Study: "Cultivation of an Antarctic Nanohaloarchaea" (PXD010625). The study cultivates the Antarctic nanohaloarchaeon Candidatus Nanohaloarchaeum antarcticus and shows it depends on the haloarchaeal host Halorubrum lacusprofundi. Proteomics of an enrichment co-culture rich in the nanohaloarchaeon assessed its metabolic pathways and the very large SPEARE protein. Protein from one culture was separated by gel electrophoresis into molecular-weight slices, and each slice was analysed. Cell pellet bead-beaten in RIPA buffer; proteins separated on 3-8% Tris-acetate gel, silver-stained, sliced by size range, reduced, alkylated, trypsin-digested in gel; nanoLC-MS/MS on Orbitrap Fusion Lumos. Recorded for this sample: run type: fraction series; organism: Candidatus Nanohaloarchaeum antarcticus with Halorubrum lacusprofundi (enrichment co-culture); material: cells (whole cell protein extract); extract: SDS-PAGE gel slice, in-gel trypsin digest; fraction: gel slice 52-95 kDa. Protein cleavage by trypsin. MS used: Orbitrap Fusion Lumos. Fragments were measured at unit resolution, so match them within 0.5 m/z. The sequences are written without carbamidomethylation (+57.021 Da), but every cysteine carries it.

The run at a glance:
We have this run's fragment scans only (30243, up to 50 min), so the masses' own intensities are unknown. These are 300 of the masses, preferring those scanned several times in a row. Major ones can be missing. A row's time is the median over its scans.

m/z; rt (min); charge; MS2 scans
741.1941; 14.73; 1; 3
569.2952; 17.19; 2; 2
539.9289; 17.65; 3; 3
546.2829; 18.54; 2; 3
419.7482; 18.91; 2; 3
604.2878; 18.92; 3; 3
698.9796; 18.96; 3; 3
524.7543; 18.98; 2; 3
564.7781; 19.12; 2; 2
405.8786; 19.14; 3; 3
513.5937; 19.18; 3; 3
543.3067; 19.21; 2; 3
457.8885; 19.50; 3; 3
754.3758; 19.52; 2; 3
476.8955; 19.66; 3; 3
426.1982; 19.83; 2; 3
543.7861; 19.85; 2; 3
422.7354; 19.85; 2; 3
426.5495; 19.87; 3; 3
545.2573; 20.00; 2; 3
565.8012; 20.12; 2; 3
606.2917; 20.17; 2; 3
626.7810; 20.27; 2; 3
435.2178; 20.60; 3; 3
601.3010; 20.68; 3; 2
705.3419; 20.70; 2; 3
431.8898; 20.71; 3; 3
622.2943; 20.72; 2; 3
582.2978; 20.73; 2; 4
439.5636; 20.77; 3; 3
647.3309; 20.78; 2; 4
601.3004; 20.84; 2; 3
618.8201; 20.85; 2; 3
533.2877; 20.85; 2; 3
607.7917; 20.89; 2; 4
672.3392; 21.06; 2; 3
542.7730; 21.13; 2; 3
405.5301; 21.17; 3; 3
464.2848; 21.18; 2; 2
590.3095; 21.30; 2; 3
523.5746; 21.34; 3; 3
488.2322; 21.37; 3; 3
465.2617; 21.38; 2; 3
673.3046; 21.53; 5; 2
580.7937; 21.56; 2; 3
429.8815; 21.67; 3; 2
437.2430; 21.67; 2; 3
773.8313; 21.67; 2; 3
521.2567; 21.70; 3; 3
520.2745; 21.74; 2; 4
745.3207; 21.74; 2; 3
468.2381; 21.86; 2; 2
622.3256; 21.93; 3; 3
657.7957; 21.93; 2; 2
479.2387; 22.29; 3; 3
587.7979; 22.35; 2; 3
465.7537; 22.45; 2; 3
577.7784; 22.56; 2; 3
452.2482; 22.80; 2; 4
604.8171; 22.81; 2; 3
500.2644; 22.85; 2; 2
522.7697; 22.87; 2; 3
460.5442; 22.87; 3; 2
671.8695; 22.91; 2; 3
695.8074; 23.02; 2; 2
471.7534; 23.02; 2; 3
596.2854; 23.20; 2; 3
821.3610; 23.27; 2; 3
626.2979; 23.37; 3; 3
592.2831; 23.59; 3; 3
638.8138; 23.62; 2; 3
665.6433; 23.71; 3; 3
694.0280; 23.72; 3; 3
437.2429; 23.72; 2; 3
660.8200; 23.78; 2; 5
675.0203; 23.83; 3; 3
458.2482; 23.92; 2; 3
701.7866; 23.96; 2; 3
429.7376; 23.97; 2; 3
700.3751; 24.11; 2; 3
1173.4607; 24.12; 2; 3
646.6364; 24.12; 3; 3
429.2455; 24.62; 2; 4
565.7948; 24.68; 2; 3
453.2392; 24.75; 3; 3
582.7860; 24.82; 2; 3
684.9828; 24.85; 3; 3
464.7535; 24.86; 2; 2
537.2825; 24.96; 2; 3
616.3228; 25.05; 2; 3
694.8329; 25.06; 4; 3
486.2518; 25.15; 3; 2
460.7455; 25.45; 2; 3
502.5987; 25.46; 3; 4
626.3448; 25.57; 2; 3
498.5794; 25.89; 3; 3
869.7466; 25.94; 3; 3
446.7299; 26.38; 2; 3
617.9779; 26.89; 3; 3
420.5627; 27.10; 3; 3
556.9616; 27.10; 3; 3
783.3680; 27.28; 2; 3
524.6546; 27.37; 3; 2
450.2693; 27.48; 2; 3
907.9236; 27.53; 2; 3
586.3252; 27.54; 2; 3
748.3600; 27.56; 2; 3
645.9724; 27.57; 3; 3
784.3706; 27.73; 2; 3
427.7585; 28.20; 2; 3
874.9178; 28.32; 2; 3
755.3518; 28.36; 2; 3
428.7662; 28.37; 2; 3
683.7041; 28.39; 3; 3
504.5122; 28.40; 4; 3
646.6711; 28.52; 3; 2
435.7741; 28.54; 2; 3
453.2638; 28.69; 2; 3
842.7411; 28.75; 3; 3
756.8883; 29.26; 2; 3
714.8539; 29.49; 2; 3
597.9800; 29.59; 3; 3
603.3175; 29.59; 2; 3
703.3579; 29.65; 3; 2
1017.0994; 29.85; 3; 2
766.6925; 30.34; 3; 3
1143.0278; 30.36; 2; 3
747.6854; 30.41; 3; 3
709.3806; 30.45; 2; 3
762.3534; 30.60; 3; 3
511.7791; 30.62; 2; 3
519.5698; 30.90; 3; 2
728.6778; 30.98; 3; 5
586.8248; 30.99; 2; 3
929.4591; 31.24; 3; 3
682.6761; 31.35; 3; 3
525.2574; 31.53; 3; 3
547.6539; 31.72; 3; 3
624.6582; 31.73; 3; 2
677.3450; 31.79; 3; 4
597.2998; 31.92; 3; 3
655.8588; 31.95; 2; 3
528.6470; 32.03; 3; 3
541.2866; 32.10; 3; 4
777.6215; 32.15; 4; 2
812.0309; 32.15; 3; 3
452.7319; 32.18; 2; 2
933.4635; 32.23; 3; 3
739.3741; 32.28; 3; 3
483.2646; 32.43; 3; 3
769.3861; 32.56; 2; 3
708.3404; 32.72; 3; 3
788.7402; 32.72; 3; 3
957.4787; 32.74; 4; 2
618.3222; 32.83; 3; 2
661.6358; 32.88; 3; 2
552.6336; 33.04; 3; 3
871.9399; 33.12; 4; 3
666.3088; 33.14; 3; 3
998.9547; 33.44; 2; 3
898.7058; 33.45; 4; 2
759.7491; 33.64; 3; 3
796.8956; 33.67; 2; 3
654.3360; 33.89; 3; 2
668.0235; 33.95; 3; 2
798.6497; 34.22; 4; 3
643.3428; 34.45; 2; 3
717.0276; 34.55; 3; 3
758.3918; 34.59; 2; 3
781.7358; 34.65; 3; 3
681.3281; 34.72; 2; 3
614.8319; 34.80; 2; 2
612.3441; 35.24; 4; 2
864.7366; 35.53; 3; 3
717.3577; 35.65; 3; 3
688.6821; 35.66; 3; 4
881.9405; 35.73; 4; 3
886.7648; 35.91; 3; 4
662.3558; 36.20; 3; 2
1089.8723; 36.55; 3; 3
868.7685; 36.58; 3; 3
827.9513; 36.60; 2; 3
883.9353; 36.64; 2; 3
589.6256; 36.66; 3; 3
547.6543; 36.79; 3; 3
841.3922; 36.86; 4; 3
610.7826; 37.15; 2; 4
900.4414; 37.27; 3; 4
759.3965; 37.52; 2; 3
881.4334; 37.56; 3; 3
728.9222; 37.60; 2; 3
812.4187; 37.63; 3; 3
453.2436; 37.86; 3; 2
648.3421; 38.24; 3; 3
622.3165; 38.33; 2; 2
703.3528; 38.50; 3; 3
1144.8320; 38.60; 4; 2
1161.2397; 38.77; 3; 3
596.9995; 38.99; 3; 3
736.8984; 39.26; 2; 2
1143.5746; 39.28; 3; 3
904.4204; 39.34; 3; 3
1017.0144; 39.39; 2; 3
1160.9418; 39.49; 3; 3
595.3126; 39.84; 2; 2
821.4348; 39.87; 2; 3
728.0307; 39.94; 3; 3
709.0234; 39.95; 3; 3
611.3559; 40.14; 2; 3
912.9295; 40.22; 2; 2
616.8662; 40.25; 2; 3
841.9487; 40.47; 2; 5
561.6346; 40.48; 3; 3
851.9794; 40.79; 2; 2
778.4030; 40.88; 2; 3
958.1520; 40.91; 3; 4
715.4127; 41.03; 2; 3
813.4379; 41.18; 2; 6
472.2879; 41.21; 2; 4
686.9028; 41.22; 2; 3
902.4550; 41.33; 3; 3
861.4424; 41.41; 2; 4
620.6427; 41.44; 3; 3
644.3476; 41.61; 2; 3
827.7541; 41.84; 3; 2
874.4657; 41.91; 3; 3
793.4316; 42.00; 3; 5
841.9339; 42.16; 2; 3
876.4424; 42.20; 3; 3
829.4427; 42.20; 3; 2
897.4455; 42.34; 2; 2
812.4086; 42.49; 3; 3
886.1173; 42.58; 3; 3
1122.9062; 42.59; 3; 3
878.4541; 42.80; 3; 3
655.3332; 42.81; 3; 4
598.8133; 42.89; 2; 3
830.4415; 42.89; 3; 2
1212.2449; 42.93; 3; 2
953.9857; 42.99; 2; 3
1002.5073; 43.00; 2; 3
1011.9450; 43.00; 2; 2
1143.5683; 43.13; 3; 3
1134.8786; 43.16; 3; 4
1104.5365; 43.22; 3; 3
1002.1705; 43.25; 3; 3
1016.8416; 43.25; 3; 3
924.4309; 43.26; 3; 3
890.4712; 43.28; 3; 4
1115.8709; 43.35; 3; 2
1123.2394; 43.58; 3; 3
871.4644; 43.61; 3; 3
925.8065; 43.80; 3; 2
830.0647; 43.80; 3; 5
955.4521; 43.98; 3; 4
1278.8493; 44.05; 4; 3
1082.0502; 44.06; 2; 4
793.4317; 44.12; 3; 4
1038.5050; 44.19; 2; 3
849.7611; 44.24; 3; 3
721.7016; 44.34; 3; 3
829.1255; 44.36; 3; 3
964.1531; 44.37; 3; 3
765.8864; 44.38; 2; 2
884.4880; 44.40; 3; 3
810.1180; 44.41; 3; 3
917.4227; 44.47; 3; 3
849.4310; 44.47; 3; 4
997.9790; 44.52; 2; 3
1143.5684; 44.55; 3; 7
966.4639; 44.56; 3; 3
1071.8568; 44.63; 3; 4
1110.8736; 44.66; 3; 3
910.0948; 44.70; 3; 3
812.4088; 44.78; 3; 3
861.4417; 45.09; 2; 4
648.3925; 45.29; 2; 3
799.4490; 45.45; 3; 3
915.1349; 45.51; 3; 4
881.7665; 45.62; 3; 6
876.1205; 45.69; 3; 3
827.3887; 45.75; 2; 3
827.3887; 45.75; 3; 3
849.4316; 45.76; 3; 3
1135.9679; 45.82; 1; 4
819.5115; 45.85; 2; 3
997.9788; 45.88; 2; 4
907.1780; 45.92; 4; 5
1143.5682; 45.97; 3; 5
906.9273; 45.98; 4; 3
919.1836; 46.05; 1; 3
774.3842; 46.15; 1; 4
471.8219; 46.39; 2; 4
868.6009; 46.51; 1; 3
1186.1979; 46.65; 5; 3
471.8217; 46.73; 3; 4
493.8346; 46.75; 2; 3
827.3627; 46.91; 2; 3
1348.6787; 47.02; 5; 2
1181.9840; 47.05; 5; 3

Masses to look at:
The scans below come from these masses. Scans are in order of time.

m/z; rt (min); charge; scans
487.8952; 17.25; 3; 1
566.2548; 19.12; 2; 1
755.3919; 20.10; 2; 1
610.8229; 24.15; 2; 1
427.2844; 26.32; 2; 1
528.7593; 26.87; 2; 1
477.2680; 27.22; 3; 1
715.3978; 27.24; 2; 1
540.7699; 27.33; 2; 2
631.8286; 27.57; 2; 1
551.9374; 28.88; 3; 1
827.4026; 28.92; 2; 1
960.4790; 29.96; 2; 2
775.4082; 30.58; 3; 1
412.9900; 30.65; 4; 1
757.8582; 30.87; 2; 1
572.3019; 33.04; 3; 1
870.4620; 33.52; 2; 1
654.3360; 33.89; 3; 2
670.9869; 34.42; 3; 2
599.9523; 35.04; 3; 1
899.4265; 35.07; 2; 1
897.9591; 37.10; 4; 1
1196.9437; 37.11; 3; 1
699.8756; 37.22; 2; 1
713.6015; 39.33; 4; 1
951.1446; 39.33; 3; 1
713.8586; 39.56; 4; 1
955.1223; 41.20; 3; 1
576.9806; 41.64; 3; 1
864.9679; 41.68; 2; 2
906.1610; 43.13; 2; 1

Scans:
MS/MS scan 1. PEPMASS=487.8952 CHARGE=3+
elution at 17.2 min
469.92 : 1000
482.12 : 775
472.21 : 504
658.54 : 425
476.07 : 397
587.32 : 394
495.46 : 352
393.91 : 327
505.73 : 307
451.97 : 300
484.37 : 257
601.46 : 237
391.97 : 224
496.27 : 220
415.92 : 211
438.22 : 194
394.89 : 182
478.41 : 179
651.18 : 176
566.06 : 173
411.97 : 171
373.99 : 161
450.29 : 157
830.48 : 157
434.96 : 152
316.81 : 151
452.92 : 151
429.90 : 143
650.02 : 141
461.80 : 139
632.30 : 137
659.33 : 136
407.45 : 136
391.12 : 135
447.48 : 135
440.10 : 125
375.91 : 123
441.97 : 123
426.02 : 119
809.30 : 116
Assignments: 495.46: y(4) | 632.30: y(5) +H | 316.81: y(5) 2+ | 438.22: y(7) 2+ +KD | 472.21: b(4) | 587.32: b(5) +D | 830.48: b(7) +KD | 415.92: b(7) 2+ | 484.37: b(8) 2+ +H | 566.06: b(9) 2+ +Y | 601.46: b(10) 2+ +A | 658.54: b(11) 2+ +N | 482.12: precursor-H2O 3+
Proposed sequence: READDKDHYANK
Confidence in the match: 99%
Could also be: none close

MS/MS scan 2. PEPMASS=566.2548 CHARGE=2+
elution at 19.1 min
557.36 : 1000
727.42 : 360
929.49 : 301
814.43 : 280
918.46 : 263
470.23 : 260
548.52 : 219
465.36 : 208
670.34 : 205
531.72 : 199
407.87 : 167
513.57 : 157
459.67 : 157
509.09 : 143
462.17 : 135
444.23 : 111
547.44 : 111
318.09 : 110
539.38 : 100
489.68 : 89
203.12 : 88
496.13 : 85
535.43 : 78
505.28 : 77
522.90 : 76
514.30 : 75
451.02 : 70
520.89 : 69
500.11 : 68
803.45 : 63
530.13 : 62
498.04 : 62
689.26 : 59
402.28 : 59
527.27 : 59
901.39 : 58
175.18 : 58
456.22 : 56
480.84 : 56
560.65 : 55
Assignments: 470.23: y(4) | 670.34: y(6) +IS | 727.42: y(7) +G | 814.43: y(8) +S | 407.87: y(8) 2+ | 929.49: y(9) +D | 465.36: y(9) 2+ | 522.90: y(10) 2+ +D | 203.12: b(2) +SD | 318.09: b(3) +D | 462.17: b(5) +SG | 539.38: y(5)-H2O | 456.22: y(9)-H2O 2+ | 444.23: b(5)-H2O
Proposed sequence: SDDSGISGHTR
Confidence in the match: 99%
Could also be: none close

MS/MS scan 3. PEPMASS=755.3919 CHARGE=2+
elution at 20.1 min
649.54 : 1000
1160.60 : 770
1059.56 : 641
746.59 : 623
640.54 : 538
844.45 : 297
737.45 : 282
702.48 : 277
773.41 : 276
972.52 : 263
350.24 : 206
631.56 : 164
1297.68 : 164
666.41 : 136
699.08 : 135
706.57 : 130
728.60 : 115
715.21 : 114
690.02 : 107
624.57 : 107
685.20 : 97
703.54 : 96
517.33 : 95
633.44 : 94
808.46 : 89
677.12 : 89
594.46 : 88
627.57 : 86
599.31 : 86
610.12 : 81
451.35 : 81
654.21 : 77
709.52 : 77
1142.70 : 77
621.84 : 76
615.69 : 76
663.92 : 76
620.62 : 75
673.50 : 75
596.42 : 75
Assignments: 517.33: y(5) | 702.48: y(7) +GQ | 773.41: y(8) +A | 844.45: y(9) +A | 972.52: y(10) +Q | 1059.56: y(11) +S | 1160.60: y(12) +T | 1297.68: y(13) +H | 649.54: y(13) 2+ | 699.08: y(14) 2+ +V | 350.24: b(3) +LVH | 451.35: b(4) +T | 666.41: b(6) +SQ | 737.45: b(7) +A | 808.46: b(8) +A | 1142.70: y(12)-H2O | 640.54: y(13)-H2O 2+ | 690.02: y(14)-H2O 2+ | 709.52: a(7) | 746.59: precursor-H2O 2+ | 703.54: y(7) iso1
Proposed sequence: LVHTSQAAGQSPSAR
Confidence in the match: 99%
Could also be: none close

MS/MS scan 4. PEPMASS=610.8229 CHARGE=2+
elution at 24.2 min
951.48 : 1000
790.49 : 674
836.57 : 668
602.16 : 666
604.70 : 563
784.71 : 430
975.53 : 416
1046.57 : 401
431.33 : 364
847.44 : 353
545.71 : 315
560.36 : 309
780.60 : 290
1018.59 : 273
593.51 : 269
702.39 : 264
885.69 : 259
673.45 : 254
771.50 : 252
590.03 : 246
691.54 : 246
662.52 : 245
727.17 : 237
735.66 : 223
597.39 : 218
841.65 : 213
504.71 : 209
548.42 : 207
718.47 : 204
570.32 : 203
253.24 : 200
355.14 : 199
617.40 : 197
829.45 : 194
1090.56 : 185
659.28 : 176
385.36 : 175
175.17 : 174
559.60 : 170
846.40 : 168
Assignments: 175.17: y(1) +R | 431.33: y(4) +GQA | 560.36: y(5) +E | 673.45: y(6) +L | 836.57: y(7) +Y | 951.48: y(8) +D | 385.36: b(3) +LRD | 548.42: b(4) +Y | 790.49: b(6) +LE | 847.44: b(7) +G | 975.53: b(8) +Q | 1046.57: b(9) +A | 1090.56: y(9)-NH3 | 253.24: b(2)-NH3 | 829.45: b(7)-H2O | 1018.59: a(9) | 602.16: precursor-H2O 2+
Proposed sequence: LRDYLEGQAR
Confidence in the match: 99%
Could also be: none close

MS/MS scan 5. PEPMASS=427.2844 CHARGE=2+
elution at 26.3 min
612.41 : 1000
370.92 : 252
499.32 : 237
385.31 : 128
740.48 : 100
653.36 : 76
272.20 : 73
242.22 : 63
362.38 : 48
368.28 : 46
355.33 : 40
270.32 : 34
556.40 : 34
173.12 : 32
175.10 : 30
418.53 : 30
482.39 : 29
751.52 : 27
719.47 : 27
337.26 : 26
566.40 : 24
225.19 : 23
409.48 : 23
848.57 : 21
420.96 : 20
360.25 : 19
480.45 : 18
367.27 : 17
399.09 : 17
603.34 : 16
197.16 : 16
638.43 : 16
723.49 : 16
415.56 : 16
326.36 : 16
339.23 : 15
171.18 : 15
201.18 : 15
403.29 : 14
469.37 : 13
Assignments: 175.10: y(1) +R | 385.31: y(3) +PI | 499.32: y(4) +N | 612.41: y(5) +L | 740.48: y(6) +K | 370.92: y(6) 2+ | 242.22: b(2) +LK | 355.33: b(3) +L | 469.37: b(4) +N | 566.40: b(5) +P | 270.32: y(2)-H2O | 368.28: y(3)-NH3 | 482.39: y(4)-NH3 | 225.19: b(2)-NH3 | 337.26: b(3)-H2O | 418.53: precursor-H2O 2+
Proposed sequence: LKLNPIR
Confidence in the match: 99%
Could also be: none close

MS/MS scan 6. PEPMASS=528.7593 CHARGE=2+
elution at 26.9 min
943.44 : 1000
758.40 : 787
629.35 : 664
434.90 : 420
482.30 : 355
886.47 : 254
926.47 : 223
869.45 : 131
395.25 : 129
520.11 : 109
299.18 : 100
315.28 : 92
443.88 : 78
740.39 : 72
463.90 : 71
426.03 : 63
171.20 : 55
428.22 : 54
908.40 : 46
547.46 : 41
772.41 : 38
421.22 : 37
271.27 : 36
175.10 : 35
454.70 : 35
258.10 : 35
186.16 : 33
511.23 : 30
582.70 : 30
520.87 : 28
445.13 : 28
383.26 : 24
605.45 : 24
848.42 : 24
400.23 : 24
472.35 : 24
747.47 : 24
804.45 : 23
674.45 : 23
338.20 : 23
Assignments: 175.10: y(1) +R | 338.20: y(2) +Y | 395.25: y(3) +G | 482.30: y(4) +S | 629.35: y(5) +F | 315.28: y(5) 2+ | 758.40: y(6) +E | 886.47: y(7) +Q | 443.88: y(7) 2+ | 943.44: y(8) +G | 472.35: y(8) 2+ | 171.20: b(2) +LG | 299.18: b(3) +Q | 428.22: b(4) +E | 740.39: y(6)-H2O | 869.45: y(7)-NH3 | 434.90: y(7)-H2O 2+ | 926.47: y(8)-NH3 | 271.27: a(3) | 400.23: a(4) | 520.11: precursor-H2O 2+
Proposed sequence: LGQEFSGYR
Confidence in the match: 99%
Could also be: none close

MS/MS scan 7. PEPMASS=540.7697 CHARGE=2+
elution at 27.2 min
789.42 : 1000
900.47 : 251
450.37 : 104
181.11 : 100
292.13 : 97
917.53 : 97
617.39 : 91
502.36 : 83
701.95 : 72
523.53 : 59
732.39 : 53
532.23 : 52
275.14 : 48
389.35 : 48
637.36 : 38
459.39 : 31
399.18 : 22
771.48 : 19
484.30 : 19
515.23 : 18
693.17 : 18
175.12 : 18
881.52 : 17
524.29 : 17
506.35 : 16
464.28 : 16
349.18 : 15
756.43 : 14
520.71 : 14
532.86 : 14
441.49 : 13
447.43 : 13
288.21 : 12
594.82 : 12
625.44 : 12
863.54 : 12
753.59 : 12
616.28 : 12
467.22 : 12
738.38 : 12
Assignments: 389.35: y(3) +TIR | 502.36: y(4) +L | 617.39: y(5) +D | 732.39: y(6) +D | 789.42: y(7) +G | 917.53: y(8) +Q | 459.39: y(8) 2+ | 292.13: b(2) +YQ | 900.47: y(8)-NH3 | 450.37: y(8)-H2O 2+ | 275.14: b(2)-NH3
Proposed sequence: YQGDDLTIR
Confidence in the match: 99%
Could also be: none close

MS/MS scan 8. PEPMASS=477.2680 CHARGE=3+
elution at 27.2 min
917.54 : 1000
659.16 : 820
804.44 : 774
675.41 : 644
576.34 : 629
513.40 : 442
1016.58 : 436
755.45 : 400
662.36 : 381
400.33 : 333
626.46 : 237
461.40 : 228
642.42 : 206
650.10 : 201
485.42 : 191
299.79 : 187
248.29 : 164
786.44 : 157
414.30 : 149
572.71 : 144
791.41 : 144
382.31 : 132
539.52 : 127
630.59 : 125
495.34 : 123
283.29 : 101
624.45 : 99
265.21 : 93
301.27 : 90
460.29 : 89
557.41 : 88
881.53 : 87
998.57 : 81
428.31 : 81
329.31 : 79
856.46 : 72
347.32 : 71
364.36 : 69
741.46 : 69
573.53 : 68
Assignments: 248.29: y(2) +TK | 347.32: y(3) +V | 461.40: y(4) +N | 576.34: y(5) +D | 675.41: y(6) +V | 804.44: y(7) +E | 917.54: y(8) +I | 1016.58: y(9) +V | 572.71: y(10) 2+ +K | 382.31: y(10) 3+ | 630.59: y(11) 2+ +D | 659.16: y(12) 2+ +G | 414.30: b(4) | 513.40: b(5) +V | 626.46: b(6) +I | 755.45: b(7) +E | 485.42: b(9) 2+ +VD | 642.42: b(12) 2+ +NVT | 786.44: y(7)-H2O | 998.57: y(9)-H2O | 650.10: y(12)-H2O 2+ | 495.34: b(5)-H2O
Proposed sequence: LGDKVIEVDNVTK
Confidence in the match: 99%
Could also be: none close

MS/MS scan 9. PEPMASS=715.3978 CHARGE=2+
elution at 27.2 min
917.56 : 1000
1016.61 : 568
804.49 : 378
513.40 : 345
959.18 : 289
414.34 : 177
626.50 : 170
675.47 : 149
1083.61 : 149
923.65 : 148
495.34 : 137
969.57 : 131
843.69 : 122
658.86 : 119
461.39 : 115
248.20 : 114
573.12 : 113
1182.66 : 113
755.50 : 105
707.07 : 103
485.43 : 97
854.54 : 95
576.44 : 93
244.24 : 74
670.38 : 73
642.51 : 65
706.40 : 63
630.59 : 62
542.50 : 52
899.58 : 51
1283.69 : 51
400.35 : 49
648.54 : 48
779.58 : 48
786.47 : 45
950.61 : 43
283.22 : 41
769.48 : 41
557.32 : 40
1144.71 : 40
The same neutral mass as scan 8, at another charge and at about the same time. Recurring here: that scan's y(5), y(6), y(7), y(8), y(9), y(10) 2+, y(11) 2+ and y(12) 2+.
Assignments: 248.20: y(2) +TK | 461.39: y(4) +NV | 576.44: y(5) +D | 675.47: y(6) +V | 804.49: y(7) +E | 917.56: y(8) +I | 1016.61: y(9) +V | 1144.71: y(10) +K | 573.12: y(10) 2+ | 630.59: y(11) 2+ +D | 658.86: y(12) 2+ +G | 414.34: b(4) | 513.40: b(5) +V | 626.50: b(6) +I | 755.50: b(7) +E | 854.54: b(8) +V | 969.57: b(9) +D | 1083.61: b(10) +N | 542.50: b(10) 2+ | 1182.66: b(11) +V | 1283.69: b(12) +T | 642.51: b(12) 2+ | 786.47: y(7)-H2O | 899.58: y(8)-H2O | 495.34: b(5)-H2O | 485.43: a(5) or b(9) 2+ | 706.40: precursor-H2O 2+
Proposed sequence: LGDKVIEVDNVTK
Confidence in the match: 99%
Could also be: none close

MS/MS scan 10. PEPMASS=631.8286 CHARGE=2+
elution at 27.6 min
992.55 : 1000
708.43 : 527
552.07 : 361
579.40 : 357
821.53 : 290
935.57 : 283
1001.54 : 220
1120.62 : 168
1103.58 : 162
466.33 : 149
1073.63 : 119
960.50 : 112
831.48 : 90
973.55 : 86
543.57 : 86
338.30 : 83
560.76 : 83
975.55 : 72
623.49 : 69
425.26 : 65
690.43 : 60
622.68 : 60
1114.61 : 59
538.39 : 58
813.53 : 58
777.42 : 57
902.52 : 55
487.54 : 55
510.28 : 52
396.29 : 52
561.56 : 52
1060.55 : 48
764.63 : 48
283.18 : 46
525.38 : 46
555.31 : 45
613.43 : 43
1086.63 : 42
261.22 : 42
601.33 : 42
Assignments: 338.30: y(2) +YR | 466.33: y(3) +Q | 579.40: y(4) +L | 708.43: y(5) +E | 821.53: y(6) +L | 935.57: y(7) +N | 992.55: y(8) +G | 1120.62: y(9) +Q | 560.76: y(9) 2+ | 555.31: b(6) | 690.43: y(5)-H2O | 975.55: y(8)-NH3 | 1103.58: y(9)-NH3 | 552.07: y(9)-H2O 2+ | 425.26: b(5)-NH3 | 538.39: b(6)-NH3 | 1060.55: a(10)
Proposed sequence: AAQGNLELQYR
Confidence in the match: 99%
Could also be: none close

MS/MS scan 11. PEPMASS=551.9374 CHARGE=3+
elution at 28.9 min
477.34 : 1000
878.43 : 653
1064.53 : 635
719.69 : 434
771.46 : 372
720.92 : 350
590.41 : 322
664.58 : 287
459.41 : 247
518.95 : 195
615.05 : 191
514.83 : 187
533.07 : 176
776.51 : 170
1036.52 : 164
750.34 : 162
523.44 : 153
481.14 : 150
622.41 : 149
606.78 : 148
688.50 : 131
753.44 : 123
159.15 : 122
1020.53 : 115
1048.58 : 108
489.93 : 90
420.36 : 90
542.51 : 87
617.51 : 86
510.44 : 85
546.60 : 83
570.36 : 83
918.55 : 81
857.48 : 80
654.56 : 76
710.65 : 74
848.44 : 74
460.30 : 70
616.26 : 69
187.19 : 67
Assignments: 420.36: y(4) | 477.34: y(5) +G | 590.41: y(6) +I | 776.51: y(7) +W | 719.69: y(12) 2+ | 750.34: b(6) | 878.43: b(7) +Q | 1064.53: b(8) +W | 533.07: b(8) 2+ | 710.65: y(12)-H2O 2+ | 159.15: W immonium
Proposed sequence: SEFRTEQWIGTSGR
Confidence in the match: 90%
Could also be: none close

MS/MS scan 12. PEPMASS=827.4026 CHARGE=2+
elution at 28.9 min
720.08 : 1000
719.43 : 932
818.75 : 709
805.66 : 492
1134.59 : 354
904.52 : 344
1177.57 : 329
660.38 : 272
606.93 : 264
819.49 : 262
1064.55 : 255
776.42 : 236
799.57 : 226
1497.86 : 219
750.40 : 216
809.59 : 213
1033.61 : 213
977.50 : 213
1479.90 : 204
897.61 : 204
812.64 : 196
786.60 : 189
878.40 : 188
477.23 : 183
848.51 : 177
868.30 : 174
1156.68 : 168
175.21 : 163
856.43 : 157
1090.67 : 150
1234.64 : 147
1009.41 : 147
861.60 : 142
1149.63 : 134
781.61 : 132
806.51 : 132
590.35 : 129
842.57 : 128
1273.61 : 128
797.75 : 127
The same neutral mass as scan 11, at another charge and at about the same time. Recurring here: that scan's b(6), b(7), b(8), y(5), y(6), y(7) and y(12) 2+.
Assignments: 175.21: y(1) +R | 477.23: y(5) | 590.35: y(6) +I | 776.42: y(7) +W | 904.52: y(8) +Q | 1033.61: y(9) +E | 1134.59: y(10) +T | 719.43: y(12) 2+ +FR | 750.40: b(6) | 878.40: b(7) +Q | 1064.55: b(8) +W | 1177.57: b(9) +I | 1234.64: b(10) +G | 1273.61: y(11)-NH3 | 1149.63: a(9) | 818.75: precursor-H2O 2+
Proposed sequence: SEFRTEQWIGTSGR
Confidence in the match: 99%
Could also be: none close

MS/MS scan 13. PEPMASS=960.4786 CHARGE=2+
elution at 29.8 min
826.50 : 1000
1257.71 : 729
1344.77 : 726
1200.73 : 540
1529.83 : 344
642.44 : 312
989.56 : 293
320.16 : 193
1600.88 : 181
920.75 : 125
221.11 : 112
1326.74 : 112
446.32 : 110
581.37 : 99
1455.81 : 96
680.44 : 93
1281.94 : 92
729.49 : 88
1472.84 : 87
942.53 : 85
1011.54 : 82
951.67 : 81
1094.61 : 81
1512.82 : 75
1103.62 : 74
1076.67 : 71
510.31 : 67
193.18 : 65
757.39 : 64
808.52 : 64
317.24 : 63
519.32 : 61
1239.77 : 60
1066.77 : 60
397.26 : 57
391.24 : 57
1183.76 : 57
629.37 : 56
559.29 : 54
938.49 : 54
Assignments: 317.24: y(3) +AVK | 446.32: y(4) +E | 642.44: y(6) +PV | 729.49: y(7) +S | 826.50: y(8) +P | 989.56: y(9) +Y | 1103.62: y(10) +N | 1200.73: y(11) +P | 1257.71: y(12) +G | 629.37: y(12) 2+ | 1344.77: y(13) +S | 1472.84: y(14) +Q | 1529.83: y(15) +G | 1600.88: y(16) +A | 221.11: b(2) +GY | 320.16: b(3) +V | 391.24: b(4) +A | 1094.61: b(11) | 808.52: y(8)-H2O | 1183.76: y(11)-NH3 | 1239.77: y(12)-H2O | 1326.74: y(13)-H2O | 1455.81: y(14)-NH3 | 1512.82: y(15)-NH3 | 559.29: b(6)-NH3 | 1076.67: b(11)-H2O | 193.18: a(2) | 951.67: precursor-H2O 2+
Proposed sequence: GYVAGQSGPNYPSPVEAVK
Confidence in the match: 99%
Could also be: none close

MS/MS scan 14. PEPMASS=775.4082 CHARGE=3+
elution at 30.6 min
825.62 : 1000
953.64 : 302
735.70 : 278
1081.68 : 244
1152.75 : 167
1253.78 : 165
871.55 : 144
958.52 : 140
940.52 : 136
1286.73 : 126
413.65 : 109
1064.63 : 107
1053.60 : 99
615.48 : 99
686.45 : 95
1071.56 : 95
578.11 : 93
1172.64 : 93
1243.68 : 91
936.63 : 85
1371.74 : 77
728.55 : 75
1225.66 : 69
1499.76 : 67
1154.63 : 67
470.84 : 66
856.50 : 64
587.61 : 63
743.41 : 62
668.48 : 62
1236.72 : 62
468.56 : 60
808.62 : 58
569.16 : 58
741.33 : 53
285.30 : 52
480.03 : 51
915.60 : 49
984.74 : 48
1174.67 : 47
Assignments: 615.48: y(5) | 728.55: y(6) +L | 825.62: y(7) +P | 413.65: y(7) 2+ | 953.64: y(8) +Q | 1081.68: y(9) +Q | 1152.75: y(10) +A | 1253.78: y(11) +T | 285.30: b(2) +FH | 743.41: b(7) | 871.55: b(8) +Q | 958.52: b(9) +S | 480.03: b(9) 2+ | 1071.56: b(10) +L | 1172.64: b(11) +T | 1243.68: b(12) +A | 1371.74: b(13) +Q | 1499.76: b(14) +Q | 808.62: y(7)-NH3 | 936.63: y(8)-NH3 | 1064.63: y(9)-NH3 | 1236.72: y(11)-NH3 | 668.48: b(6)-H2O | 940.52: b(9)-H2O | 1053.60: b(10)-H2O | 1154.63: b(11)-H2O | 578.11: b(11)-H2O 2+ | 1225.66: b(12)-H2O | 686.45: b(6) or b(13) 2+
Proposed sequence: FHTQTAGQSLTAQQPLNNIVR
Confidence in the match: 99%
Could also be: none close

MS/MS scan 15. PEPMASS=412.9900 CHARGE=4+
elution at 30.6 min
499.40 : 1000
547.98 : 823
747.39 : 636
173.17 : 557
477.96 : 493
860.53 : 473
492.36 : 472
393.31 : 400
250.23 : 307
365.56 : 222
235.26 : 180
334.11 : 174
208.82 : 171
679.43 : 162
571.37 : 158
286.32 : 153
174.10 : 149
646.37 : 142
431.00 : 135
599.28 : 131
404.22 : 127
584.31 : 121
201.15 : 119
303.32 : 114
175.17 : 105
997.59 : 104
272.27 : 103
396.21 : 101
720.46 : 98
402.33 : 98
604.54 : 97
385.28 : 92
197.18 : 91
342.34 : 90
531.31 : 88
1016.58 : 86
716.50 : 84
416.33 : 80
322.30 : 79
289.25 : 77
Assignments: 175.17: y(1) +R | 303.32: y(2) +K | 416.33: y(3) +I | 208.82: y(3) 2+ | 531.31: y(4) +D | 646.37: y(5) +D | 747.39: y(6) +T | 860.53: y(7) +I | 431.00: y(7) 2+ | 997.59: y(8) +H | 499.40: y(8) 2+ | 547.98: y(9) 2+ +P | 604.54: y(10) 2+ +I | 201.15: b(2) +TV | 492.36: b(13) 3+ | 173.17: a(2)
Proposed sequence: TVQIIPHITDDIKR
Confidence in the match: 95%
Could also be: none close

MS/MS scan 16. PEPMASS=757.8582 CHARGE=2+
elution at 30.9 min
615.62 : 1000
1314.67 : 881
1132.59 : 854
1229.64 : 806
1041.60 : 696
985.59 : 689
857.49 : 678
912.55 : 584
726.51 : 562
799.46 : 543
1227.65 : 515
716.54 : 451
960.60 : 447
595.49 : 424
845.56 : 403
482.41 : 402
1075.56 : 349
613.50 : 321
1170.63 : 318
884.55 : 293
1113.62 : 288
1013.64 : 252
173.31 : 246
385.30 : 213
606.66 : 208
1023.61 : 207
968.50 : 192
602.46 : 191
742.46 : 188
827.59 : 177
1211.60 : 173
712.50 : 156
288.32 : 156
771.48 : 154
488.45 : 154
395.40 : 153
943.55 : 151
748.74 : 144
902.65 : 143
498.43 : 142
Assignments: 395.40: y(3) +YGR | 482.41: y(4) +S | 595.49: y(5) +L | 726.51: y(6) +M | 857.49: y(7) +M | 985.59: y(8) +Q | 1113.62: y(9) +Q | 1170.63: y(10) +G | 1227.65: y(11) +G | 1314.67: y(12) +S | 288.32: b(3) +SLS | 968.50: y(8)-NH3 | 385.30: b(5)-NH3 | 771.48: b(8)-H2O | 173.31: a(2) | 748.74: precursor-H2O 2+
Proposed sequence: SLSGGQQMMLSYGR
Confidence in the match: 99%
Could also be: none close

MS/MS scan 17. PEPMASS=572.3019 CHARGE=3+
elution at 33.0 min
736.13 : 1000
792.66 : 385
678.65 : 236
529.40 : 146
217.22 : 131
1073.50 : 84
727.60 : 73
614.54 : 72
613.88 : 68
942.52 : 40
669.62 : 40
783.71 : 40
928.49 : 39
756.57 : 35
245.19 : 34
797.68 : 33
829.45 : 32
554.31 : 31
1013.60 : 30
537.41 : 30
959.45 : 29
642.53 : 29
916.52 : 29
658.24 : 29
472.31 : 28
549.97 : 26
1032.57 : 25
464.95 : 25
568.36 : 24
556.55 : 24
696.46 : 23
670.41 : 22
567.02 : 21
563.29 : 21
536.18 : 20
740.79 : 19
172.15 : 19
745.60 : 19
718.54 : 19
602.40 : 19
Assignments: 472.31: y(4) | 529.40: y(5) +G | 642.53: y(6) +I | 756.57: y(7) +N | 942.52: y(9) +GE | 1013.60: y(10) +A | 678.65: y(13) 2+ +EGR | 736.13: y(14) 2+ +D | 792.66: y(15) 2+ +L | 245.19: b(2) +ML | 959.45: b(9) | 1073.50: b(10) +N | 537.41: b(10) 2+ | 217.22: a(2)
Proposed sequence: MLDEGRAGENIGALLR
Confidence in the match: 99%
Could also be: none close

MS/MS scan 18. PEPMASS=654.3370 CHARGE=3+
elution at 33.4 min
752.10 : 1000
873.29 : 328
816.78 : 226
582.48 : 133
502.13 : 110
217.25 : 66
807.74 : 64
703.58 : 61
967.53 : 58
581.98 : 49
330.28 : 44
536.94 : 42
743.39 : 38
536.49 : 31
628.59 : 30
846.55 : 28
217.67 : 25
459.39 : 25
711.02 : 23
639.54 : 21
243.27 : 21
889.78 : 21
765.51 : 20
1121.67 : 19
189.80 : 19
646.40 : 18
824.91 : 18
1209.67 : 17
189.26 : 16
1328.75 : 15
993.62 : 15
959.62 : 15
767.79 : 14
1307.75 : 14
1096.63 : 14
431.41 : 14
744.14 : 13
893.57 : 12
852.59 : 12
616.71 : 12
Assignments: 536.49: y(4) | 581.98: y(9) 2+ | 639.54: y(10) 2+ +D | 703.58: y(12) 2+ +GA | 752.10: y(13) 2+ +P | 816.78: y(14) 2+ +E | 873.29: y(15) 2+ +L | 217.25: b(2) +SE | 330.28: b(3) +L | 459.39: b(4) +E | 807.74: y(14)-H2O 2+
Proposed sequence: SELEPGADLRIEDVYVR
Confidence in the match: 99%
Could also be: none close

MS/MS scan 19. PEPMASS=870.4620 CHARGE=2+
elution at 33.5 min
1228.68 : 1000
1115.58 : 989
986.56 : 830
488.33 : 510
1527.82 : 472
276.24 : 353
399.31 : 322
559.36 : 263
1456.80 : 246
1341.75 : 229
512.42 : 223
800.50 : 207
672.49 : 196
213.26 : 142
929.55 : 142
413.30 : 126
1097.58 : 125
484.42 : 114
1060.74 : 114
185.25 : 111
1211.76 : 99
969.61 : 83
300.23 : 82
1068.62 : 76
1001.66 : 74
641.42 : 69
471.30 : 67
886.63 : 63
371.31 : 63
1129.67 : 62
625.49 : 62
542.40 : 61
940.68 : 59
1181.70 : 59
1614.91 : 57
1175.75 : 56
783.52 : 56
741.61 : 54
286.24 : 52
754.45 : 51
Assignments: 276.24: y(2) +TR | 488.33: y(4) +PD | 559.36: y(5) +A | 672.49: y(6) +L | 800.50: y(7) +Q | 929.55: y(8) +E | 986.56: y(9) +G | 1115.58: y(10) +E | 1228.68: y(11) +I | 1341.75: y(12) +I | 1456.80: y(13) +D | 1527.82: y(14) +A | 213.26: b(2) +IV | 399.31: b(4) +AD | 512.42: b(5) +I | 625.49: b(6) +I | 754.45: b(7) +E | 940.68: b(9) +GE | 1068.62: b(10) +Q | 1181.70: b(11) +L | 471.30: y(4)-NH3 | 542.40: y(5)-NH3 | 969.61: y(9)-NH3 | 1097.58: y(10)-H2O | 1211.76: y(11)-NH3 | 185.25: a(2) | 371.31: a(4) | 484.42: a(5)
Proposed sequence: IVADIIEGEQLAPDTR
Confidence in the match: 99%
Could also be: none close

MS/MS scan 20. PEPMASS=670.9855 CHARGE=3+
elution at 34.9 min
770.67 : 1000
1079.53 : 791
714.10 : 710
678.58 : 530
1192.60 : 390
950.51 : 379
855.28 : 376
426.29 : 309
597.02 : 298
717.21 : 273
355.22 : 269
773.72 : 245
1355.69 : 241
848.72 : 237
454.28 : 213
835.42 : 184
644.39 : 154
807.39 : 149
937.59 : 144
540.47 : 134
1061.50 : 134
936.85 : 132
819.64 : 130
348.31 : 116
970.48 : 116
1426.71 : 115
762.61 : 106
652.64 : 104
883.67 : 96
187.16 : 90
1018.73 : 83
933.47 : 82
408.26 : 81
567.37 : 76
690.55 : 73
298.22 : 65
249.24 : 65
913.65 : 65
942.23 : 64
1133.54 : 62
Assignments: 835.42: y(7) | 950.51: y(8) +D | 1079.53: y(9) +E | 540.47: y(9) 2+ | 1192.60: y(10) +I | 597.02: y(10) 2+ | 1355.69: y(11) +Y | 678.58: y(11) 2+ | 1426.71: y(12) +A | 714.10: y(12) 2+ | 770.67: y(13) 2+ +L | 848.72: y(15) 2+ +GV | 187.16: b(2) +EG | 298.22: b(3)-H2O | 454.28: b(5)-H2O | 567.37: b(6)-H2O | 1061.50: b(10) or y(9)-H2O
Proposed sequence: EGEGVLAYIEDCTNANKK
Confidence in the match: 99%
Could also be: none close

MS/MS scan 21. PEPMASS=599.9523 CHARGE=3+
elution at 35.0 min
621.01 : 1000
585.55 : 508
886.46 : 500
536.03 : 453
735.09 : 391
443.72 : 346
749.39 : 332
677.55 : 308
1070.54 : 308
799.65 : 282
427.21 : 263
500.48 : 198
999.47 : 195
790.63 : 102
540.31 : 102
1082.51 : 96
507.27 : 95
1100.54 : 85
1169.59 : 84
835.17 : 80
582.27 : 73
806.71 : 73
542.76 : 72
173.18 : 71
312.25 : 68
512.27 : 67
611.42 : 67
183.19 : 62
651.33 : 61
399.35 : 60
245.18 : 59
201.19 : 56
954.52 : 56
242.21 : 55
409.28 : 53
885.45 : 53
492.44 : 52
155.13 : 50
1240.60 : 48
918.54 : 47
Assignments: 507.27: y(4) | 749.39: y(6) +EI | 886.46: y(7) +H | 443.72: y(7) 2+ | 999.47: y(8) +L | 500.48: y(8) 2+ | 1070.54: y(9) +A | 536.03: y(9) 2+ | 1169.59: y(10) +V | 585.55: y(10) 2+ | 1240.60: y(11) +A | 621.01: y(11) 2+ | 677.55: y(12) 2+ +L | 735.09: y(13) 2+ +D | 799.65: y(14) 2+ +E | 835.17: y(15) 2+ +A | 201.19: b(2) +EA | 790.63: y(14)-H2O 2+ | 183.19: b(2)-H2O | 312.25: b(3)-H2O | 427.21: b(4)-H2O | 540.31: b(5)-H2O | 611.42: b(6)-H2O | 173.18: a(2)
Proposed sequence: EAEDLAVALHEICGDR
Confidence in the match: 99%
Could also be: none close

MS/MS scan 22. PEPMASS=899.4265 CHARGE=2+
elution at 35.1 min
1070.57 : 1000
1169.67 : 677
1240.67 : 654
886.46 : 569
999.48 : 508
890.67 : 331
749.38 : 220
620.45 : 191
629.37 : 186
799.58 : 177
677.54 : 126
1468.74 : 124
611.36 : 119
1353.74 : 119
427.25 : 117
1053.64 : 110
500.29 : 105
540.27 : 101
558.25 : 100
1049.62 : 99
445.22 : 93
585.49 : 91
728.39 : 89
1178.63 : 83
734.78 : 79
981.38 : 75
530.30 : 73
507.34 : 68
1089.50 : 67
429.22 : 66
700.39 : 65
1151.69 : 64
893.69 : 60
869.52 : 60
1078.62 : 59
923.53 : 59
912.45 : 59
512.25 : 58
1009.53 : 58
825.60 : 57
Same neutral mass as scan 21, at another charge and at about the same time. Shared peaks include that scan's y(8), y(8) 2+, y(9), y(10), y(10) 2+, y(11), y(12) 2+ and y(13) 2+.
Assignments: 507.34: y(4) | 620.45: y(5) +I | 749.38: y(6) +E | 886.46: y(7) +H | 999.48: y(8) +L | 500.29: y(8) 2+ | 1070.57: y(9) +A | 1169.67: y(10) +V | 585.49: y(10) 2+ | 1240.67: y(11) +A | 1353.74: y(12) +L | 677.54: y(12) 2+ | 1468.74: y(13) +D | 734.78: y(13) 2+ | 445.22: b(4) | 558.25: b(5) +L | 629.37: b(6) +A | 728.39: b(7) +V | 912.45: b(9) +AL | 1049.62: b(10) +H | 1178.63: b(11) +E | 869.52: y(7)-NH3 | 981.38: y(8)-H2O | 1053.64: y(9)-NH3 | 1151.69: y(10)-H2O | 427.25: b(4)-H2O | 540.27: b(5)-H2O | 611.36: b(6)-H2O | 530.30: a(5) | 700.39: a(7) | 799.58: y(14) 2+ or b(8) | 890.67: precursor-H2O 2+
Proposed sequence: EAEDLAVALHEICGDR
Confidence in the match: 99%
Could also be: none close

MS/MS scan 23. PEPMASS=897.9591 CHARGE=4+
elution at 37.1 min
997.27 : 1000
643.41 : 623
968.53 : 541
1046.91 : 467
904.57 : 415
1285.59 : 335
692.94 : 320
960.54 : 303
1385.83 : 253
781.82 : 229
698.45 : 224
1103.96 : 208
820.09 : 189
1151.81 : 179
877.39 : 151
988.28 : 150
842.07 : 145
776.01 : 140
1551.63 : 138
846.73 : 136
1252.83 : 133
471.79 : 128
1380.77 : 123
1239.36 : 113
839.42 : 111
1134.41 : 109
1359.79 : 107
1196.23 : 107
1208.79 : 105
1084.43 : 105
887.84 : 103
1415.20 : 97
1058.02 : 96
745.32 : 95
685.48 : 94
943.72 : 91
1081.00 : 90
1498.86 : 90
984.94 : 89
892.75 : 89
Assignments: 1151.81: y(10) | 1252.83: y(11) +T | 1380.77: y(12) +Q | 776.01: y(14) 2+ +GI | 904.57: y(17) 2+ +GLS | 968.53: y(19) 2+ +GA | 997.27: y(20) 2+ +G | 1046.91: y(21) 2+ +V | 698.45: y(21) 3+ | 960.54: b(10) | 1285.59: b(13) +PVE | 643.41: b(13) 2+ | 692.94: b(14) 2+ +V | 988.28: y(20)-H2O 2+ | 877.39: y(26) 3+ or y(7)-NH3
Proposed sequence: SAAAEATRSDPVEVIVGGAGLSGIQTAGEIAEYRDK
Confidence in the match: 90%
Could also be: none close

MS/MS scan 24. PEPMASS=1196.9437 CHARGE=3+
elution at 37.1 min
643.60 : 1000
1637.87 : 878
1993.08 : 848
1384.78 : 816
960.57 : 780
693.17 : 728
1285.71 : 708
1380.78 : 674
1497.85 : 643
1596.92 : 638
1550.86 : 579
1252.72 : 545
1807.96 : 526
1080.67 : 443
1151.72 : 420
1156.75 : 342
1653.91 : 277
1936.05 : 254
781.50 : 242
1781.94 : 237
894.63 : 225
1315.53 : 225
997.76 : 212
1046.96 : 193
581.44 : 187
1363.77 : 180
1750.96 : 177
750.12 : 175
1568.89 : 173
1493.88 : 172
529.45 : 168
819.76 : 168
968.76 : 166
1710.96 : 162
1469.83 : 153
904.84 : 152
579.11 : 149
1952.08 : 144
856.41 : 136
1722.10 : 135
Same neutral mass as scan 23, in a different charge state and at about the same time. Recurring here: scan 23's b(13) 2+, b(14) 2+, y(10), y(11), y(12), y(17) 2+, y(19) 2+ and y(21) 2+.
Assignments: 581.44: y(4) | 781.50: y(6) +AE | 894.63: y(7) +I | 1080.67: y(9) +GE | 1151.72: y(10) +A | 1252.72: y(11) +T | 1380.78: y(12) +Q | 1493.88: y(13) +I | 1550.86: y(14) +G | 1637.87: y(15) +S | 819.76: y(15) 2+ | 1750.96: y(16) +L | 1807.96: y(17) +G | 904.84: y(17) 2+ | 1936.05: y(19) +GA | 968.76: y(19) 2+ | 1993.08: y(20) +G | 1046.96: y(21) 2+ +V | 1315.53: y(26) 2+ | 960.57: b(10) | 529.45: b(11) 2+ +P | 1156.75: b(12) +V | 579.11: b(12) 2+ | 1285.71: b(13) +E | 643.60: b(13) 2+ | 1384.78: b(14) +V | 693.17: b(14) 2+ | 1497.85: b(15) +I | 1596.92: b(16) +V | 1653.91: b(17) +G | 1710.96: b(18) +G | 856.41: b(18) 2+ | 1781.94: b(19) +A | 1952.08: b(21) +GL | 1722.10: b(35) 2+ | 1469.83: a(15) | 1568.89: a(16) | 1363.77: y(12)-NH3 or y(27)-H2O 2+
Proposed sequence: SAAAEATRSDPVEVIVGGAGLSGIQTAGEIAEYRDK
Confidence in the match: 99%
Could also be: none close

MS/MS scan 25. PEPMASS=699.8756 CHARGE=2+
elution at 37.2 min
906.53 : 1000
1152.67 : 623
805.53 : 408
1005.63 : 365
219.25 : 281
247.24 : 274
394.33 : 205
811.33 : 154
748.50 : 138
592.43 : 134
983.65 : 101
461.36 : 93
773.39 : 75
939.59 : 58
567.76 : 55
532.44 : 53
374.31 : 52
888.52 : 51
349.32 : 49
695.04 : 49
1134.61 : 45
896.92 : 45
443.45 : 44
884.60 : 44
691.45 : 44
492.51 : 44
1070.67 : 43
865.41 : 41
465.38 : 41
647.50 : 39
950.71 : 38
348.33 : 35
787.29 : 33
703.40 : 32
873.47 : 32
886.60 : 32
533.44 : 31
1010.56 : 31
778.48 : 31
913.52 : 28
Assignments: 374.31: y(4) | 461.36: y(5) +S | 592.43: y(6) +M | 748.50: y(8) +GV | 805.53: y(9) +G | 906.53: y(10) +T | 1005.63: y(11) +V | 1152.67: y(12) +F | 247.24: b(2) +FV | 394.33: b(3) +F | 443.45: y(5)-H2O | 888.52: y(10)-H2O | 1134.61: y(12)-H2O | 219.25: a(2) | 465.38: a(4)
Proposed sequence: FVFVTGGVMSGLGK
Confidence in the match: 99%
Could also be: none close

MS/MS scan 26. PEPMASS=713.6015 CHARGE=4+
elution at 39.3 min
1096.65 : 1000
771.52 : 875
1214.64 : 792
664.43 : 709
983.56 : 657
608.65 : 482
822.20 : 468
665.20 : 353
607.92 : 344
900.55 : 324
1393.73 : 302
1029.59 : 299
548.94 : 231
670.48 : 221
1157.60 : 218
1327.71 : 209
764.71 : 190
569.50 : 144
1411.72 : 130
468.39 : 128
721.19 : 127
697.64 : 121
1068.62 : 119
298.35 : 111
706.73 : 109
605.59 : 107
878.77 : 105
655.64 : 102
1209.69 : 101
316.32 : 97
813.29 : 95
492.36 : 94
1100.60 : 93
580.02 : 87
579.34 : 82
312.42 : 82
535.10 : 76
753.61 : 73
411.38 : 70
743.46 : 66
Assignments: 312.42: y(2) +HR | 411.38: y(3) +V | 468.39: y(4) +G | 569.50: y(5) +T | 670.48: y(6) +T | 771.52: y(7) +T | 900.55: y(8) +E | 1029.59: y(9) +E | 1100.60: y(10) +A | 1157.60: y(11) +G | 579.34: y(11) 2+ | 1214.64: y(12) +G | 607.92: y(12) 2+ | 1327.71: y(13) +I | 664.43: y(13) 2+ | 721.19: y(14) 2+ +I | 764.71: y(15) 2+ +S | 822.20: y(16) 2+ +D | 878.77: y(17) 2+ +I | 983.56: b(8) | 492.36: b(8) 2+ | 1096.65: b(9) +L | 548.94: b(9) 2+ | 1209.69: b(10) +I | 605.59: b(10) 2+ | 1411.72: b(12) +DS | 706.73: b(12) 2+ | 655.64: y(13)-H2O 2+ | 1393.73: b(12)-H2O | 743.46: a(6) | 1068.62: a(9)
Proposed sequence: LVHEEYPDLIDSIIGGAEETTTGVHR
Confidence in the match: 90%
Could also be: none close

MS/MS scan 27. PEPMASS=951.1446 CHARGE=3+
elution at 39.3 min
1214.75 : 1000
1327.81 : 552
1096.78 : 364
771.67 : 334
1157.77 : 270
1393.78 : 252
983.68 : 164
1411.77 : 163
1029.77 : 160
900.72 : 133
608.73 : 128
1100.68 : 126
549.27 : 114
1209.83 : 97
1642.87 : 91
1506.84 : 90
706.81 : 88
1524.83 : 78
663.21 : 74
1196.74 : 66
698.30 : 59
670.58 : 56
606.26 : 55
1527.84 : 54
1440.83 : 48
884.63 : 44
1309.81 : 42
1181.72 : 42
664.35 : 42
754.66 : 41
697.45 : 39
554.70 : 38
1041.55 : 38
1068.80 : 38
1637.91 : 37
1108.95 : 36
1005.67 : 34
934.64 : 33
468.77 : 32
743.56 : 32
The same neutral mass as scan 26, at another charge and at about the same time. Recurring here: scan 26's b(12) 2+, y(6), y(8), y(9), y(10), y(11), y(12) and y(13).
Assignments: 670.58: y(6) | 900.72: y(8) +ET | 1029.77: y(9) +E | 1100.68: y(10) +A | 1157.77: y(11) +G | 1214.75: y(12) +G | 1327.81: y(13) +I | 1440.83: y(14) +I | 1527.84: y(15) +S | 1642.87: y(16) +D | 983.68: b(8) | 1096.78: b(9) +L | 1209.83: b(10) +I | 663.21: b(11) 2+ +D | 1411.77: b(12) +S | 706.81: b(12) 2+ | 1524.83: b(13) +I | 1637.91: b(14) +I | 1196.74: y(12)-H2O | 1309.81: y(13)-H2O | 1393.78: b(12)-H2O | 1506.84: b(13)-H2O | 1068.80: a(9) | 771.67: y(7) or b(6)
Proposed sequence: LVHEEYPDLIDSIIGGAEETTTGVHR
Confidence in the match: 99%
Could also be: none close

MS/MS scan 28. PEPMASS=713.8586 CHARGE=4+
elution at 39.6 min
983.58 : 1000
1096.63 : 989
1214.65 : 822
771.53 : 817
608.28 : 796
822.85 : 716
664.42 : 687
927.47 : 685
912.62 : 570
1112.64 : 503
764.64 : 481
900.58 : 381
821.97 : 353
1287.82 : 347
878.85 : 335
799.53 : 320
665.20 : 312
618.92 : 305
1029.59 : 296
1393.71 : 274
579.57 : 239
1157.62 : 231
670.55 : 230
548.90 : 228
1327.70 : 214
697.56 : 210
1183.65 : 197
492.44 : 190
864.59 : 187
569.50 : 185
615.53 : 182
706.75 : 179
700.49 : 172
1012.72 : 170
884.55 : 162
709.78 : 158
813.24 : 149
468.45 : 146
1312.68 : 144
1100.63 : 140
Assignments: 468.45: y(4) | 569.50: y(5) +T | 670.55: y(6) +T | 771.53: y(7) +T | 900.58: y(8) +E | 1029.59: y(9) +E | 1100.63: y(10) +A | 1157.62: y(11) +G | 579.57: y(11) 2+ | 1214.65: y(12) +G | 1327.70: y(13) +I | 664.42: y(13) 2+ | 764.64: y(15) 2+ +SI | 821.97: y(16) 2+ +D | 878.85: y(17) 2+ +I | 983.58: b(8) | 492.44: b(8) 2+ | 1096.63: b(9) +L | 548.90: b(9) 2+ | 706.75: b(12) 2+ +IDS | 1393.71: b(12)-H2O | 1183.65: b(22)-H2O 2+ | 608.28: b(5) or y(12) 2+
Proposed sequence: LVHEEYPDLIDSIIGGAEETTTGVHR as its M+1 isotope
Confidence in the match: 99%
Could also be: none close

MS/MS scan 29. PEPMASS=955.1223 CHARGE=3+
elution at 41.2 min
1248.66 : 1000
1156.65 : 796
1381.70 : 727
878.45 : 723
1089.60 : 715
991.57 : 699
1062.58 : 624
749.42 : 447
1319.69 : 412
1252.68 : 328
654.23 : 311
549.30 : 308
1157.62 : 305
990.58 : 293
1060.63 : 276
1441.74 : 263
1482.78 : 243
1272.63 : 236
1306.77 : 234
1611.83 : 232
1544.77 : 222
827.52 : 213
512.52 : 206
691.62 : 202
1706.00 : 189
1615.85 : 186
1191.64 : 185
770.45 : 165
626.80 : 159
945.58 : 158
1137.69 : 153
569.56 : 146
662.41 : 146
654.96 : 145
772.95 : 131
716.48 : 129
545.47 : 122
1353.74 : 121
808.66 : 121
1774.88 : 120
Assignments: 549.30: y(5) | 662.41: y(6) +L | 749.42: y(7) +S | 878.45: y(8) +E | 991.57: y(9) +I | 1062.58: y(10) +A | 1191.64: y(11) +E | 1248.66: y(12) +G | 1319.69: y(13) +A | 1482.78: y(14) +Y | 1611.83: y(15) +E | 1774.88: y(16) +Y | 770.45: b(8) | 827.52: b(9) +G | 990.58: b(10) +Y | 1089.60: b(11) +V | 545.47: b(11) 2+ | 1252.68: b(12) +Y | 626.80: b(12) 2+ | 1381.70: b(13) +E | 691.62: b(13) 2+ | 1544.77: b(14) +Y | 772.95: b(14) 2+ | 1615.85: b(15) +A | 808.66: b(15) 2+
Proposed sequence: RLGTEGGVGYVYEYAGEAIESLGMEGR
Confidence in the match: 99%
Could also be: none close

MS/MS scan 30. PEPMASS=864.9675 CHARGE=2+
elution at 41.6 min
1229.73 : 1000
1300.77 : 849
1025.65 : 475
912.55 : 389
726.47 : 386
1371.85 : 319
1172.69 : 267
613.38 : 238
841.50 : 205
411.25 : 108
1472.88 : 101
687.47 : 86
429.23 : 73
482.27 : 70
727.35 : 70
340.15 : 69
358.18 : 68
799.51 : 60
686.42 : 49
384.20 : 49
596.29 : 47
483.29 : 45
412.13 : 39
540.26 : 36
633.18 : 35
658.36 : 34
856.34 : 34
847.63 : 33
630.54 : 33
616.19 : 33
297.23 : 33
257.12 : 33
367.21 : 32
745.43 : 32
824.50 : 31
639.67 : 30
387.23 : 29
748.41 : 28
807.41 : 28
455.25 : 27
Assignments: 841.50: y(7) | 912.55: y(8) +A | 1025.65: y(9) +L | 1172.69: y(10) +F | 1229.73: y(11) +G | 1300.77: y(12) +A | 1371.85: y(13) +A | 1472.88: y(14) +T | 257.12: b(3) +AAN | 358.18: b(4) +T | 429.23: b(5) +A | 824.50: y(7)-NH3 | 340.15: b(4)-H2O | 411.25: b(5)-H2O | 482.27: b(6)-H2O | 540.26: b(7)-NH3 | 687.47: b(8)-NH3 | 799.51: b(9)-H2O
Proposed sequence: AANTAAGFLAELPEVVR
Confidence in the match: 99%
Could also be: none close

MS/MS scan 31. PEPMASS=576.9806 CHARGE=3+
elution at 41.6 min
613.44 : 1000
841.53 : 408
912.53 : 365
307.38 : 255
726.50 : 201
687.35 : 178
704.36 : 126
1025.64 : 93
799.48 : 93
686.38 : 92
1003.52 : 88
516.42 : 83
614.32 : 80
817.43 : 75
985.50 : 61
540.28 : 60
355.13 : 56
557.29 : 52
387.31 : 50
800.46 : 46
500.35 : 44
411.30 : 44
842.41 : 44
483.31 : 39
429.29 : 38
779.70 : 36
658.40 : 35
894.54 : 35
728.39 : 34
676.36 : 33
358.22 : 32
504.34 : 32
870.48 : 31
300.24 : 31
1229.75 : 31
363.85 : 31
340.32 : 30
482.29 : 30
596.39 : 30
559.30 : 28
The same neutral mass as scan 30, in a different charge state and at about the same time. Shared peaks include scan 30's b(4), b(5), y(7), y(8), y(9) and y(11).
Assignments: 300.24: y(5) 2+ | 841.53: y(7) +EL | 912.53: y(8) +A | 1025.64: y(9) +L | 1229.75: y(11) +GF | 358.22: b(4) | 429.29: b(5) +A | 557.29: b(7) +AG | 704.36: b(8) +F | 817.43: b(9) +L | 894.54: y(8)-H2O | 504.34: y(9)-H2O 2+ | 411.30: b(5)-H2O | 482.29: b(6)-H2O | 483.31: b(6)-NH3 | 540.28: b(7)-NH3 | 687.35: b(8)-NH3 | 799.48: b(9)-H2O | 870.48: b(10)-H2O | 686.38: y(13) 2+ or b(8)-H2O | 842.41: y(7) iso1
Proposed sequence: AANTAAGFLAELPEVVR
Confidence in the match: 99%
Could also be: none close

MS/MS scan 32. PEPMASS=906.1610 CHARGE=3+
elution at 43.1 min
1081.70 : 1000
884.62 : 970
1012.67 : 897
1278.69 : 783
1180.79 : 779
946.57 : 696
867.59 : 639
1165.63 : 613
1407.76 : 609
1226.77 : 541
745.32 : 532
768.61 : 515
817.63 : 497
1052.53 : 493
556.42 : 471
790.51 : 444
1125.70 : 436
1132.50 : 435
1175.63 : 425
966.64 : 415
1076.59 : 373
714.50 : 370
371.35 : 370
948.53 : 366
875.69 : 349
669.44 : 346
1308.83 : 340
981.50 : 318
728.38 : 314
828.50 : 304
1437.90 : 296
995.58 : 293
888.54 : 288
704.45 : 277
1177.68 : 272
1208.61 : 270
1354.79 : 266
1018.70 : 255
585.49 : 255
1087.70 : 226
Assignments: 556.42: y(6) | 669.44: y(7) +L | 867.59: y(9) +VV | 966.64: y(10) +V | 1081.70: y(11) +D | 1180.79: y(12) +V | 1308.83: y(13) +K | 1437.90: y(14) +E | 1132.50: y(22) 2+ | 981.50: b(9) | 1052.53: b(10) +A | 1165.63: b(11) +L | 1278.69: b(12) +L | 1407.76: b(13) +E | 704.45: b(13) 2+ | 875.69: b(16) 2+ +KVD | 768.61: y(8) or b(14) 2+
Proposed sequence: SVEHGNELDALLEKVDVVVLGPGLGR as its M+1 isotope
Confidence in the match: 99%
Could also be: none close

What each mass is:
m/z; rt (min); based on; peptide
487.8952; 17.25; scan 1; READDKDHYANK
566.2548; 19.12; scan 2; SDDSGISGHTR
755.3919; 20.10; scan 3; LVHTSQAAGQSPSAR
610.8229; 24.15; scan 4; LRDYLEGQAR
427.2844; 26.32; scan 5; LKLNPIR
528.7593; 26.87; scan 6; LGQEFSGYR
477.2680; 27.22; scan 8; LGDKVIEVDNVTK
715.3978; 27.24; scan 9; LGDKVIEVDNVTK
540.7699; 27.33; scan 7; YQGDDLTIR
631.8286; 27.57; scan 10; AAQGNLELQYR
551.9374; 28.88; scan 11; SEFRTEQWIGTSGR
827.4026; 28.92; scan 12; SEFRTEQWIGTSGR
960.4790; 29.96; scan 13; GYVAGQSGPNYPSPVEAVK
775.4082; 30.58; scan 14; FHTQTAGQSLTAQQPLNNIVR
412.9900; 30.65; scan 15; TVQIIPHITDDIKR
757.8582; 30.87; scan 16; SLSGGQQMMLSYGR
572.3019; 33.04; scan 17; MLDEGRAGENIGALLR
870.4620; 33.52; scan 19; IVADIIEGEQLAPDTR
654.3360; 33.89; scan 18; SELEPGADLRIEDVYVR
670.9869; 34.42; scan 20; EGEGVLAYIEDCTNANKK
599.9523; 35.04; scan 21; EAEDLAVALHEICGDR
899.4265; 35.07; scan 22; EAEDLAVALHEICGDR
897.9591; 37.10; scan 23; SAAAEATRSDPVEVIVGGAGLSGIQTAGEIAEYRDK
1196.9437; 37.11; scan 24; SAAAEATRSDPVEVIVGGAGLSGIQTAGEIAEYRDK
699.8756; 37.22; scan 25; FVFVTGGVMSGLGK
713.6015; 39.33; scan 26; LVHEEYPDLIDSIIGGAEETTTGVHR
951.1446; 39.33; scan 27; LVHEEYPDLIDSIIGGAEETTTGVHR
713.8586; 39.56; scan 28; LVHEEYPDLIDSIIGGAEETTTGVHR as its M+1 isotope
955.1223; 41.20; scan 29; RLGTEGGVGYVYEYAGEAIESLGMEGR
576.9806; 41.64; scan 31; AANTAAGFLAELPEVVR
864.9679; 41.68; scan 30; AANTAAGFLAELPEVVR
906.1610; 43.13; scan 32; SVEHGNELDALLEKVDVVVLGPGLGR as its M+1 isotope